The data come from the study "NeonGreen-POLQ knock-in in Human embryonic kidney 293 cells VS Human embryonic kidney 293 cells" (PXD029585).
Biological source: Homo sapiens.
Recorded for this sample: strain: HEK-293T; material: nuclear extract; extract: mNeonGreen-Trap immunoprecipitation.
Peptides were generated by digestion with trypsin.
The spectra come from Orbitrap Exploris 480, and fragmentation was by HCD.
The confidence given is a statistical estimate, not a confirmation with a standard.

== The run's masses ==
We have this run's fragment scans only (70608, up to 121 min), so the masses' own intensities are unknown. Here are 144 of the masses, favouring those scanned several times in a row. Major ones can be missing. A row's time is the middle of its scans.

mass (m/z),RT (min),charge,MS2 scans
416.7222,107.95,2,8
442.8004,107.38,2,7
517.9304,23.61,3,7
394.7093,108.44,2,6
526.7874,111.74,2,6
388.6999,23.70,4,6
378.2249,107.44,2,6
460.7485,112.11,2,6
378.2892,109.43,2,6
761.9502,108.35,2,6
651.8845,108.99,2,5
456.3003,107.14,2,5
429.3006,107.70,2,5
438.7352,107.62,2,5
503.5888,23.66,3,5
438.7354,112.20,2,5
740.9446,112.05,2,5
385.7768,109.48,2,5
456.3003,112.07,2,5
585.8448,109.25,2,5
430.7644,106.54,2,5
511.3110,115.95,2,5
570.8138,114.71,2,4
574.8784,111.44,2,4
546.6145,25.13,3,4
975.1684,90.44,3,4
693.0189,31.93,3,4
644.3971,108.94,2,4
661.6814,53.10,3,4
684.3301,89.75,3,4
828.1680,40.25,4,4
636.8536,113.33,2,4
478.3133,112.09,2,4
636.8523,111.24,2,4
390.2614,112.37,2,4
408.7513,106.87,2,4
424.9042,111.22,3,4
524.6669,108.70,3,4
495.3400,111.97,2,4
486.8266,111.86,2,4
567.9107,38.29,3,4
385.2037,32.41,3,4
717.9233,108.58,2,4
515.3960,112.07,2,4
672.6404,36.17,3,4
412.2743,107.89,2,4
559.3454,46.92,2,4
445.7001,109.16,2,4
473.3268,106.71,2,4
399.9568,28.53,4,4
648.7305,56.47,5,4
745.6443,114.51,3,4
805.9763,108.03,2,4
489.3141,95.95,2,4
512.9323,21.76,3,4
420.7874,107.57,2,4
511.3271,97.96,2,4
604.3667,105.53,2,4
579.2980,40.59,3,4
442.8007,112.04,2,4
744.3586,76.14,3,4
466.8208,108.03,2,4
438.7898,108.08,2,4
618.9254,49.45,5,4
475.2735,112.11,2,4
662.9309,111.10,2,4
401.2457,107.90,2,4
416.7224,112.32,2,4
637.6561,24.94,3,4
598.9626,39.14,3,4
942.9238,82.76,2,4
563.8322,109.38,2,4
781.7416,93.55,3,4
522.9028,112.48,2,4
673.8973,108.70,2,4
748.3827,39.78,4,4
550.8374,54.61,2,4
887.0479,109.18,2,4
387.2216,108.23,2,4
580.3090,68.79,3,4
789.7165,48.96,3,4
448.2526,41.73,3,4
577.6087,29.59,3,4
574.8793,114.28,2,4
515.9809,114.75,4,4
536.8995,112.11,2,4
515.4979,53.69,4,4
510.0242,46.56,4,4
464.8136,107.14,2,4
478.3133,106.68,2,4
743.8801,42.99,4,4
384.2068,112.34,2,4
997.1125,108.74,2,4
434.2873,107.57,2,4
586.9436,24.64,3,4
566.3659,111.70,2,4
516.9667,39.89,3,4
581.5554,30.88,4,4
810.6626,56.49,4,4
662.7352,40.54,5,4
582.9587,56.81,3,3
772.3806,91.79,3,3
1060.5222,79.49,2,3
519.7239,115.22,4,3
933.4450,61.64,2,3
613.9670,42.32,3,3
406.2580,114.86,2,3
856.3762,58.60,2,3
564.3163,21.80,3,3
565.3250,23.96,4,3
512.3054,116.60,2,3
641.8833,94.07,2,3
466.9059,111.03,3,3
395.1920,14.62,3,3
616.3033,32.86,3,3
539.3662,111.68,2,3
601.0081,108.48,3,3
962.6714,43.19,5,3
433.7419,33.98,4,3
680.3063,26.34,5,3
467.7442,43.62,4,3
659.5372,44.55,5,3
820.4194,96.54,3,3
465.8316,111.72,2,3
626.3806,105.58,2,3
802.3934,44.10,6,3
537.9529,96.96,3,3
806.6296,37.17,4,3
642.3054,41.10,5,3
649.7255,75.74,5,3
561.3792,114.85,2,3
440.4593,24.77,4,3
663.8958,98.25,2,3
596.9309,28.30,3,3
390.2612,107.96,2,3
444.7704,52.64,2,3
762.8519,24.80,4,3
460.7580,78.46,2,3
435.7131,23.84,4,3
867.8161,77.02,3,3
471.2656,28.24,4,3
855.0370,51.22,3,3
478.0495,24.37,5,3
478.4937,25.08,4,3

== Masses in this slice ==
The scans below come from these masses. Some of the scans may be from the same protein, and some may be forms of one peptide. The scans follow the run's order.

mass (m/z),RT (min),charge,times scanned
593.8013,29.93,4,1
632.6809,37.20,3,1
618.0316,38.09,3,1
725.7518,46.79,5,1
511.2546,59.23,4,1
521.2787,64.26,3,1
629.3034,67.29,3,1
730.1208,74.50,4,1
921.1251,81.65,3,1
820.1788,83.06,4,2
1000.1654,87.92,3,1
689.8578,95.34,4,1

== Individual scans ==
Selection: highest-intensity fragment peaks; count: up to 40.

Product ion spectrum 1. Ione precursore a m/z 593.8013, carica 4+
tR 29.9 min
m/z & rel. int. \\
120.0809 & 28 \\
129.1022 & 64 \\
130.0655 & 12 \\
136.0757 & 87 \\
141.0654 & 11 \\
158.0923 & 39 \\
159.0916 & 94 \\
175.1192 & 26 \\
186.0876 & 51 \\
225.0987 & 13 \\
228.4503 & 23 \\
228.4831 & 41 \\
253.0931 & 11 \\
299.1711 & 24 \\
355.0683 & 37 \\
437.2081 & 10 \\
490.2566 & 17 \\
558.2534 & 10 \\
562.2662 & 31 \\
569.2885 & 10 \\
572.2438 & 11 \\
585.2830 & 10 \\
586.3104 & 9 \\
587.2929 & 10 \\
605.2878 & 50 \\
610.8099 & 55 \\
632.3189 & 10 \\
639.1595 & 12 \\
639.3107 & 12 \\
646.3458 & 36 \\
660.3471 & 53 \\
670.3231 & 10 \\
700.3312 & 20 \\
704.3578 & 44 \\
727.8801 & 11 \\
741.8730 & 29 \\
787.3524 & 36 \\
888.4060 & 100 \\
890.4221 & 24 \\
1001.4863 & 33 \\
Fragment ions: 490.26 (y4), 605.29 (y5 +D), 704.36 (y6 +V), 890.42 (y7 +W), 610.81 (b13²⁺), 660.35 (b14²⁺ +V), 741.87 (b15²⁺ +Y), 129.10 (y1-H2O), 437.21 (y7-NH3²⁺), 136.08 (Imm-Y), 159.09 (Imm-W)
Proposed peptide: LRHKEPGSGSGGGVYWVDSQQK [fairly high]
From: Exosome complex component RRP40 (EXOSC3, Q9NQT5)

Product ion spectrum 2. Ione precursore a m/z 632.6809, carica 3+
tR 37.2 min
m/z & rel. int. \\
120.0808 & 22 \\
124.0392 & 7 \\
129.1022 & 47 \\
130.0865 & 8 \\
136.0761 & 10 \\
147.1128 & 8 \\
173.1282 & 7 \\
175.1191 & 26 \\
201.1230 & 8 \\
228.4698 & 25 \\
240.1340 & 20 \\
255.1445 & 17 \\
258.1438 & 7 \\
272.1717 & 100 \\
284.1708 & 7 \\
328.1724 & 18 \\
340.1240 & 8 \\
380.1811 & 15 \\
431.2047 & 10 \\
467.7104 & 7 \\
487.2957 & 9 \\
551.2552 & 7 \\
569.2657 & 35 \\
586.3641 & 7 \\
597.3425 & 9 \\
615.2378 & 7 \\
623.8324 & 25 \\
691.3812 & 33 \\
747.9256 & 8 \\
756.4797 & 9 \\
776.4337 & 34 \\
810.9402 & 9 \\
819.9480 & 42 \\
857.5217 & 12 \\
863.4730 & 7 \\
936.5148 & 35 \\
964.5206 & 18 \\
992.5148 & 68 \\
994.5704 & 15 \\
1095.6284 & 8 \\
Fragment ions: 175.12 (y1 +R), 272.17 (y2 +P), 487.30 (y4 +SK), 586.36 (y5 +V), 756.48 (y7 +AV), 857.52 (y8 +T), 994.57 (y9 +H), 1095.63 (y10 +T), 691.38 (y13²⁺ +SQA), 747.93 (y14²⁺ +L), 776.43 (y15²⁺ +G), 819.95 (y16²⁺ +S), 258.14 (b3 +GSL), 255.14 (y2-NH3), 810.94 (y16-H2O²⁺), 240.13 (b3-H2O), 173.13 (int(SL-CO)), 201.12 (int(SL))
Proposed peptide: GSLSGLSQATHTAVVSKPR [high]
From: Transmembrane and coiled-coil domains protein 2 (TMCC2, O75069)

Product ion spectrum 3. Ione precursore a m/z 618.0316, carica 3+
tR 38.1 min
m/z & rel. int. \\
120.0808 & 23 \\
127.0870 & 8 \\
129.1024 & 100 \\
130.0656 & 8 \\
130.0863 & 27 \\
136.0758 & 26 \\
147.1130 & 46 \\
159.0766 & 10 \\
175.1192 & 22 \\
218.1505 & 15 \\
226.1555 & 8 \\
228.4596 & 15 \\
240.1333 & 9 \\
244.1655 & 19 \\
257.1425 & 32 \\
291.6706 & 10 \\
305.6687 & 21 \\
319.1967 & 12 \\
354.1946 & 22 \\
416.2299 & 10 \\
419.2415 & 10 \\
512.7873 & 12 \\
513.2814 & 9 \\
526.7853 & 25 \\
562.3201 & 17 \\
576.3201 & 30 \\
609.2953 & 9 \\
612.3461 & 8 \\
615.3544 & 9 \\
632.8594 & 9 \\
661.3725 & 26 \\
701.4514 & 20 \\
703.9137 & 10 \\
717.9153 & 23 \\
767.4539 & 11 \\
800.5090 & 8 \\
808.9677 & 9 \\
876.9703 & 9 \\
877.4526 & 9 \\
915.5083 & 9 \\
Fragment ions: 147.11 (y1 +K), 218.15 (y2 +A), 319.20 (y3 +T), 701.45 (y7), 800.51 (y8 +V), 419.24 (b3 +RYV), 615.35 (b5 +PV), 915.51 (b8 +KGD), 526.79 (b9²⁺ +H), 576.32 (b10²⁺ +V), 632.86 (b11²⁺ +I), 661.37 (b12²⁺ +G), 717.92 (b13²⁺ +I), 767.45 (b14²⁺ +V), 129.10 (y1-H2O), 130.09 (y1-NH3), 808.97 (b15-H2O²⁺), 612.35 (parent-NH3³⁺), 136.08 (Imm-Y)
Proposed peptide: RYVPVKGDHVIGIVTAK [high]
From: Exosome complex component RRP40 (EXOSC3, Q9NQT5)

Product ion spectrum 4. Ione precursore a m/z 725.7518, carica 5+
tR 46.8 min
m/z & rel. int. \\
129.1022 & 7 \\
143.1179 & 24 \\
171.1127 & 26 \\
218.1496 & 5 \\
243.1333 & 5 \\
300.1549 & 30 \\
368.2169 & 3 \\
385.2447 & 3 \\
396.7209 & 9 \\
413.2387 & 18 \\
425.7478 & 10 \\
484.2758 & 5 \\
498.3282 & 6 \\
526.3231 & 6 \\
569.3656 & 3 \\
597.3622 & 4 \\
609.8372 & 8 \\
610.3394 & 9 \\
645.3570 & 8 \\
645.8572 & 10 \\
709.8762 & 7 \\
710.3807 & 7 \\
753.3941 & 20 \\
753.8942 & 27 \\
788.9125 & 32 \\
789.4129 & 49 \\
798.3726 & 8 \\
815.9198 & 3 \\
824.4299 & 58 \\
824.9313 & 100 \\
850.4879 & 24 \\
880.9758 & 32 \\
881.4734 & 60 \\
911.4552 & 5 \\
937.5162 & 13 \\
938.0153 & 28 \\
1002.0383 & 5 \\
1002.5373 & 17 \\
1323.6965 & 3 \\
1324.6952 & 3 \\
Fragment ions: 218.15 (y2 +AK), 396.72 (y7²⁺), 815.92 (b15²⁺), 129.10 (y1-H2O)
Proposed peptide: KEEASSLNSLHLFSSSSNSHNNFISDPHKPDAK [low]
From: Zinc finger protein 644 (ZNF644, Q9H582), if the peptide is right
Probable co-eluting peptide: GLELLAASEAPRDPPGQAKPR, 3+, precursor 725.06. Ions: 171.11 (b2), 300.15 (b3), 413.24 (b4), 526.32 (b5), 597.36 (b6), 850.49 (y8), 1323.70 (b13)

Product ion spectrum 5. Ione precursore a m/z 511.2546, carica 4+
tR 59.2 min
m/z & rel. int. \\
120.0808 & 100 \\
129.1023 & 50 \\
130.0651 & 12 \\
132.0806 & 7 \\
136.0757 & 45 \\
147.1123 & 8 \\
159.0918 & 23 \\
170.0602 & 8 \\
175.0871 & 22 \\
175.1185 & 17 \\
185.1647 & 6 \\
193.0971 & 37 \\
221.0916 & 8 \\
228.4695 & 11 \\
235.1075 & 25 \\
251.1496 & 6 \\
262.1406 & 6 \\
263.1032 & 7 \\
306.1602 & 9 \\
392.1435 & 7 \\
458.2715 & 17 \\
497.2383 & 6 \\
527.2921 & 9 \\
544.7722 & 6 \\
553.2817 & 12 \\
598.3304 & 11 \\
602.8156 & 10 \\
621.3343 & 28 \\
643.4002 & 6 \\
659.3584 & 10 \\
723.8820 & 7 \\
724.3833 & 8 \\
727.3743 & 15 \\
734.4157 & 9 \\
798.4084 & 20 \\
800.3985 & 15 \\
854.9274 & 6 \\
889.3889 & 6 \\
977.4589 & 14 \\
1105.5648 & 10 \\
Fragment ions: 175.12 (y1 +R), 977.46 (y8), 1105.56 (y9 +K), 553.28 (y9²⁺), 602.82 (y10²⁺ +V), 659.36 (y11²⁺ +L), 723.88 (y12²⁺ +E), 854.93 (y14²⁺ +DF), 544.77 (y9-NH3²⁺), 306.16 (a2), 392.14 (int(DFE)), 120.08 (Imm-F), 159.09 (Imm-W), 724.38 (y12²⁺ iso1)
Proposed peptide: FWDFELVKDENSTQKR [fairly high]
From: WD repeat-containing protein 3 (WDR3, Q9UNX4)

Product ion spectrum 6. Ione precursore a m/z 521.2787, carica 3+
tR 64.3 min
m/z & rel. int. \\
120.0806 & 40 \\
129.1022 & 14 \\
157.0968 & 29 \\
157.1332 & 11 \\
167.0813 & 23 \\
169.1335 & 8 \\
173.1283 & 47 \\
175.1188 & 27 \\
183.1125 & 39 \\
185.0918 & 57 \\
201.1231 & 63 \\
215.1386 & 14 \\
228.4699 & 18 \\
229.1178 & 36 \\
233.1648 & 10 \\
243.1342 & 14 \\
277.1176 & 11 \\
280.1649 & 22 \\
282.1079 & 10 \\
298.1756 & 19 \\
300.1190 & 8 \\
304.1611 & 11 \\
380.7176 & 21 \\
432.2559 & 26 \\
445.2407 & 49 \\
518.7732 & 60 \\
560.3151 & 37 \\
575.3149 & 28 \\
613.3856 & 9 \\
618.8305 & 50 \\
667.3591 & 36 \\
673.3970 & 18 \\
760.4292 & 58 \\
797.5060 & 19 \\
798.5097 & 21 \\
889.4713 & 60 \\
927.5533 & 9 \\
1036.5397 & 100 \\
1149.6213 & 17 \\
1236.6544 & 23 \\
Fragment ions: 175.12 (y1 +R), 304.16 (y2 +E), 432.26 (y3 +K), 560.32 (y4 +Q), 673.40 (y5 +L), 760.43 (y6 +S), 380.72 (y6²⁺), 889.47 (y7 +E), 445.24 (y7²⁺), 1036.54 (y8 +F), 518.77 (y8²⁺), 1149.62 (y9 +I), 575.31 (y9²⁺), 1236.65 (y10 +S), 618.83 (y10²⁺), 667.36 (y11²⁺ +P), 229.12 (b2 +LD), 201.12 (a2), 298.18 (a3), 157.10 (int(PS-CO)), 167.08 (int(PS-H2O)), 185.09 (int(PS)), 277.12 (int(FE)), 282.11 (int(DPS-H2O)), 300.12 (int(DPS)), 120.08 (Imm-F)
Proposed peptide: LDPSIFESLQKER [high]
From: RuvB-like 1 (RUVBL1, Q9Y265)

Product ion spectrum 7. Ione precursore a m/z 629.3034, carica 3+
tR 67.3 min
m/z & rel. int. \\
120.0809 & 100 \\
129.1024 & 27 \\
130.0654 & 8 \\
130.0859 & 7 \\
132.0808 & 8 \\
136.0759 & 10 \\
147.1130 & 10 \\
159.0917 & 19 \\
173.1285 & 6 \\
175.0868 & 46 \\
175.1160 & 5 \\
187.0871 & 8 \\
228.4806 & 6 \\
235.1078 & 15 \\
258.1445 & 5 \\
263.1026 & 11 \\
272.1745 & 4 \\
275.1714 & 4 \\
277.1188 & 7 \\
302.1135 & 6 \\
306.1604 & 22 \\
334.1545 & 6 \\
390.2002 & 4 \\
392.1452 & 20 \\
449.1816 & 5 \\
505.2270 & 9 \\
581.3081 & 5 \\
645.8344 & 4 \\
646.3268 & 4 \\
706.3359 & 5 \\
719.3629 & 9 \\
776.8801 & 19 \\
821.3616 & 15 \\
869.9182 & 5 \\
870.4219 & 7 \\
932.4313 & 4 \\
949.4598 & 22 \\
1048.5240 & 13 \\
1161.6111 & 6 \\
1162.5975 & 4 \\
Against scan 5, this peptide measures about 156.10 Da lighter. Moved by the same mass, divided by the ion's charge: that scan's y8 to 821.36 (y7 here), y9 to 949.46 (y8 here), y11²⁺ to 581.31 (y10²⁺ here), y12²⁺ to 645.83 (y11²⁺ here), y14²⁺ to 776.88 (y13²⁺ here).
Fragment ions: 147.11 (y1 +K), 275.17 (y2 +Q), 706.34 (y6), 821.36 (y7 +D), 949.46 (y8 +K), 1048.52 (y9 +V), 1161.61 (y10 +L), 581.31 (y10²⁺), 645.83 (y11²⁺ +E), 719.36 (y12²⁺ +F), 776.88 (y13²⁺ +D), 869.92 (y14²⁺ +W), 334.15 (b2 +FW), 449.18 (b3 +D), 129.10 (y1-H2O), 130.09 (y1-NH3), 258.14 (y2-NH3), 932.43 (y8-NH3), 306.16 (a2), 235.11 (int(DF-CO)), 263.10 (int(DF)), 277.12 (int(FE)), 302.11 (int(WD)), 390.20 (int(FEL)), 392.15 (int(DFE)), 505.23 (int(DFEL)), 120.08 (Imm-F), 159.09 (Imm-W), 870.42 (y14²⁺ iso1)
Proposed peptide: FWDFELVKDENSTQK [high]
From: WD repeat-containing protein 3 (WDR3, Q9UNX4)

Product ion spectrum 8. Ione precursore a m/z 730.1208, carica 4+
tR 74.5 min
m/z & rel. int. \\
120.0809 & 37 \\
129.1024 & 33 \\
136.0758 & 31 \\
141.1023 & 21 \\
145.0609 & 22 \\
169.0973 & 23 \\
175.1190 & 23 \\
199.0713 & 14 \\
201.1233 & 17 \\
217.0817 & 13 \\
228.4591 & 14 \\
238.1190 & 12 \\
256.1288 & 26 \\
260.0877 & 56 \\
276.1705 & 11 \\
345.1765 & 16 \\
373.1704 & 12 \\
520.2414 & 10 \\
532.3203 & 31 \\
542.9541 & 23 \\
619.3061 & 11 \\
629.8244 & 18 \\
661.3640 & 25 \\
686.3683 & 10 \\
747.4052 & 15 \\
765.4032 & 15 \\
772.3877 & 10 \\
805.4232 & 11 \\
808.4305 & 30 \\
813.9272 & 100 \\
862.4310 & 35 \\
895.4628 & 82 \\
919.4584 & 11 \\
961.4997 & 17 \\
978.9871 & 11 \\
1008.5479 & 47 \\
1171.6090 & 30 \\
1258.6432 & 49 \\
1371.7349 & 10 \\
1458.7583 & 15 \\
Fragment ions: 175.12 (y1 +R), 532.32 (y5), 661.36 (y6 +E), 808.43 (y7 +F), 895.46 (y8 +S), 1008.55 (y9 +L), 1171.61 (y10 +Y), 1258.64 (y11 +S), 629.82 (y11²⁺), 1371.73 (y12 +L), 686.37 (y12²⁺), 1458.76 (y13 +S), 765.40 (y14²⁺ +A), 813.93 (y15²⁺ +P), 542.95 (y15³⁺), 978.99 (y19²⁺), 145.06 (b2 +SG), 260.09 (b3 +D), 373.17 (b4 +I), 520.24 (b5 +F), 747.41 (b7 +KV), 862.43 (b8 +D), 961.50 (b9 +V), 345.18 (a4), 141.10 (int(PA-CO)), 169.10 (int(PA)), 199.07 (int(SE-H2O)), 201.12 (int(SL)), 217.08 (int(SE)), 238.12 (int(PAS-H2O)), 256.13 (int(PAS)), 276.17 (int(FK)), 619.31 (int(PASLSY)), 120.08 (Imm-F), 136.08 (Imm-Y)
Proposed peptide: SGDIFKVDVGGSEPASLSYLSFEGATKR [high]
From: Exosome complex component RRP40 (EXOSC3, Q9NQT5)

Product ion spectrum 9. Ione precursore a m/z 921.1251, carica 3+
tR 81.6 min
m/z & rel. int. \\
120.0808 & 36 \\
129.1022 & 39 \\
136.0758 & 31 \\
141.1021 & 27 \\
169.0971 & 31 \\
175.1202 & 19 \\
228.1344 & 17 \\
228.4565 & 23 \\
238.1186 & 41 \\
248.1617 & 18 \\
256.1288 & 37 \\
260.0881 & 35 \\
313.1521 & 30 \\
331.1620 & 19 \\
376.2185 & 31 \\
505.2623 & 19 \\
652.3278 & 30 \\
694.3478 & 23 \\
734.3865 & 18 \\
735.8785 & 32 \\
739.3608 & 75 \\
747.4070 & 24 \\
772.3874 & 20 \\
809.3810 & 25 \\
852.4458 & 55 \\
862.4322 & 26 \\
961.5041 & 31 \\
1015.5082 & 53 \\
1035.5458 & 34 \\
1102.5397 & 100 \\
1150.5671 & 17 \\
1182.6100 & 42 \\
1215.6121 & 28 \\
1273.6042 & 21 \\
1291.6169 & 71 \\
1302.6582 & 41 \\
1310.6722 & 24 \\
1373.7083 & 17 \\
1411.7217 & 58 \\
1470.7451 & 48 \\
Compared with scan 8, the neutral mass is about 156.10 Da lighter. Shared peaks include that scan's b3, b7, b8 and b9. Moved by the same mass: that scan's y5 to 376.22 (y4 here), y6 to 505.26 (y5 here), y7 to 652.33 (y6 here), y8 to 739.36 (y7 here), y9 to 852.45 (y8 here).
Fragment ions: 248.16 (y2 +TK), 376.22 (y4 +GA), 505.26 (y5 +E), 652.33 (y6 +F), 739.36 (y7 +S), 852.45 (y8 +L), 1015.51 (y9 +Y), 1102.54 (y10 +S), 1215.61 (y11 +L), 1302.66 (y12 +S), 1373.71 (y13 +A), 1470.75 (y14 +P), 735.88 (y14²⁺), 260.09 (b3 +SGD), 747.41 (b7), 862.43 (b8 +D), 961.50 (b9 +V), 1291.62 (b13), 129.10 (y1-H2O), 1273.60 (b13-H2O), 141.10 (int(PA-CO)), 169.10 (int(PA)), 238.12 (int(PAS-H2O)), 256.13 (int(PAS)), 120.08 (Imm-F), 136.08 (Imm-Y)
Proposed peptide: SGDIFKVDVGGSEPASLSYLSFEGATK [high]
From: Exosome complex component RRP40 (EXOSC3, Q9NQT5)
Probable co-eluting peptide: TTQVTQFILDNYIER, 2+, precursor 920.98. Ions: 175.12 (y1), 331.16 (b3), 694.35 (y5), 809.38 (y6), 1035.55 (y8), 1182.61 (y9), 1310.67 (y10), 1411.72 (y11)

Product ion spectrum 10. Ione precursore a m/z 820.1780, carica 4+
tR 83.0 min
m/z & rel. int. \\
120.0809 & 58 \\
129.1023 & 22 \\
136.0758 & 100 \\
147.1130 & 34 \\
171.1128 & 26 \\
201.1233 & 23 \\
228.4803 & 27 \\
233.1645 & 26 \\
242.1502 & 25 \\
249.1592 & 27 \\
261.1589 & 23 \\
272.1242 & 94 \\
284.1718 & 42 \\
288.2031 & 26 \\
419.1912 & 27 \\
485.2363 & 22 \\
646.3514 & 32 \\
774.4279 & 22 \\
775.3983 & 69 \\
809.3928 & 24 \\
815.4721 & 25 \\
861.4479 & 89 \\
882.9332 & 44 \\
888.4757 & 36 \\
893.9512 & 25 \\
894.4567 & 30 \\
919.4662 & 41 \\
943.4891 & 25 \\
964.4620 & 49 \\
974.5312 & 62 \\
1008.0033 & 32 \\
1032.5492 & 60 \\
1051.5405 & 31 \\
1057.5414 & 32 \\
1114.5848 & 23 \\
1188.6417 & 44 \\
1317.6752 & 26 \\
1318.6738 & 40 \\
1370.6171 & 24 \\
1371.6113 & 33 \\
Fragment ions: 147.11 (y1 +K), 646.35 (y7), 775.40 (y8 +E), 888.48 (y9 +I), 1051.54 (y10 +Y), 1008.00 (b18²⁺), 1057.54 (b19²⁺ +V), 129.10 (y1-H2O), 201.12 (a2), 120.08 (Imm-F), 136.08 (Imm-Y)
Proposed peptide: LDPSIFESLQKERVEAGDVIYIEANSGAVK [low]
From: RuvB-like 1 (RUVBL1, Q9Y265), if the peptide is right
Probable co-eluting peptide: DGVFLYFEDNAGVIVNNKGEMK, 3+, precursor 820.40. Ions: 272.12 (b3), 419.19 (b4), 919.47 (y8), 1032.55 (y9), 1188.64 (y11)

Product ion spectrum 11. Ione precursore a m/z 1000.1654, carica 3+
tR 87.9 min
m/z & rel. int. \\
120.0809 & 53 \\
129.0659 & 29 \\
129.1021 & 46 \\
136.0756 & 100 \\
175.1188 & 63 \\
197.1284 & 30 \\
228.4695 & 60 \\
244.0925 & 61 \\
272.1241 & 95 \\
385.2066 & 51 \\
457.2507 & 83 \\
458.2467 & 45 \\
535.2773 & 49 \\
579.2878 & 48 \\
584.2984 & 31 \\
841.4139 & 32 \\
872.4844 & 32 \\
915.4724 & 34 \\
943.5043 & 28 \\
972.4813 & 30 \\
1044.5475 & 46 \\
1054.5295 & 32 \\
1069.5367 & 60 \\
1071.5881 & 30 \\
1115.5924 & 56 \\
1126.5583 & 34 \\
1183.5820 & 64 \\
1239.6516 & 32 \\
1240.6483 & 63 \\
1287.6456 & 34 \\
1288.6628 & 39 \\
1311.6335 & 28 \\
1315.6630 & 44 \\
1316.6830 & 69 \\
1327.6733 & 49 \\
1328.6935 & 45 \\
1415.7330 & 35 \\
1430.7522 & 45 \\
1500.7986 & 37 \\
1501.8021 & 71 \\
Fragment ions: 915.47 (y10), 458.25 (y10²⁺), 972.48 (y11 +G), 1069.54 (y12 +P), 535.28 (y12²⁺), 1126.56 (y13 +G), 1183.58 (y14 +G), 1311.63 (y16 +GA), 129.10 (y1-H2O), 120.08 (Imm-F), 136.08 (Imm-Y)
Proposed peptide: ELEQVCNPIISGLYQGAGGPGPGGFGAQGPK [low]
From: Heat shock 70 kDa protein 1A (HSPA1A, P0DMV8), if the peptide is right
Probable co-eluting peptide: AAELIANSLATAGDGLIELR, 2+, precursor 999.55. Ions: 175.12 (y1), 272.12 (b3), 385.21 (b4), 872.48 (y8), 1500.80 (y15)

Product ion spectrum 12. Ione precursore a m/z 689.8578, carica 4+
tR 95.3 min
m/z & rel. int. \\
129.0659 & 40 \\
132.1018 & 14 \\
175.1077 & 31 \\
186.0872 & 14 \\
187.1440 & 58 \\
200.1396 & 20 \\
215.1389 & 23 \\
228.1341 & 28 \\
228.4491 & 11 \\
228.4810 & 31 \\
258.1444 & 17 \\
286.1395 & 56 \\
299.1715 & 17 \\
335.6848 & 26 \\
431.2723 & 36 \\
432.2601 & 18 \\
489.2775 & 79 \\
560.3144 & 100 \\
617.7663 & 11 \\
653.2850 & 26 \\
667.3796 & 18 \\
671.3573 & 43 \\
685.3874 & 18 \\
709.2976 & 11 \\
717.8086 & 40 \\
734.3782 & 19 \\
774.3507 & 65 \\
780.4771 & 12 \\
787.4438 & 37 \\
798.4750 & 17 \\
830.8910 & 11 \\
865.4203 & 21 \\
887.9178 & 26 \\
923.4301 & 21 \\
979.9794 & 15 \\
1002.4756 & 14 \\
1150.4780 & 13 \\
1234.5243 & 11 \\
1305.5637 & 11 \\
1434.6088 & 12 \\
Fragment ions: 431.27 (y3 +QRK), 734.38 (y6 +TSD), 865.42 (y7 +M), 1002.48 (y8 +H), 1234.52 (y10 +CE), 617.77 (y10²⁺), 1305.56 (y11 +A), 653.29 (y11²⁺), 1434.61 (y12 +E), 717.81 (y12²⁺), 774.35 (y13²⁺ +L), 830.89 (y14²⁺ +I), 887.92 (y15²⁺ +N), 923.43 (y16²⁺ +A), 979.98 (y17²⁺ +L), 215.14 (b2 +TI), 685.39 (b6), 798.48 (b7 +I), 709.30 (y12-NH3²⁺), 667.38 (b6-H2O), 187.14 (a2), 186.09 (int(AN)), 200.14 (int(NI-CO)), 228.13 (int(NI)), 299.17 (int(LAN))
Proposed peptide: TIQQTLILANILEACEHMTSDQRK [high]
From: Exosome complex component RRP40 (EXOSC3, Q9NQT5)

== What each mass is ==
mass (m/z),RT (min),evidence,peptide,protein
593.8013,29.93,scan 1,LRHKEPGSGSGGGVYWVDSQQK,EXOSC3
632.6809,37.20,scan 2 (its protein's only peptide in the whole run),GSLSGLSQATHTAVVSKPR,TMCC2 (rests on one peptide)
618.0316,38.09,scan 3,RYVPVKGDHVIGIVTAK,EXOSC3
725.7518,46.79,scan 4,KEEASSLNSLHLFSSSSNSHNNFISDPHKPDAK (uncertain),"ZNF644, if the peptide is right"
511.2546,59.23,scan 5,FWDFELVKDENSTQKR,WDR3
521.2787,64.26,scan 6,LDPSIFESLQKER,RUVBL1
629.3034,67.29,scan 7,FWDFELVKDENSTQK,WDR3
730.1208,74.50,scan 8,SGDIFKVDVGGSEPASLSYLSFEGATKR,EXOSC3
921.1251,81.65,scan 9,SGDIFKVDVGGSEPASLSYLSFEGATK,EXOSC3
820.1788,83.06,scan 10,LDPSIFESLQKERVEAGDVIYIEANSGAVK (uncertain),"RUVBL1, if the peptide is right"
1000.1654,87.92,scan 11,ELEQVCNPIISGLYQGAGGPGPGGFGAQGPK (uncertain),"HSPA1A, if the peptide is right"
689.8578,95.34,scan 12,TIQQTLILANILEACEHMTSDQRK,EXOSC3

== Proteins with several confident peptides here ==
- Scans 1, 3, 8, 9 and 12: 5 peptides of Exosome complex component RRP40 (EXOSC3, Q9NQT5). These scans cover residues 86-152 and 243-266 of its 275 residues.
- Scans 5 and 7: 2 peptides of WD repeat-containing protein 3 (WDR3, Q9UNX4). These scans cover residues 522-537 of its 943 residues.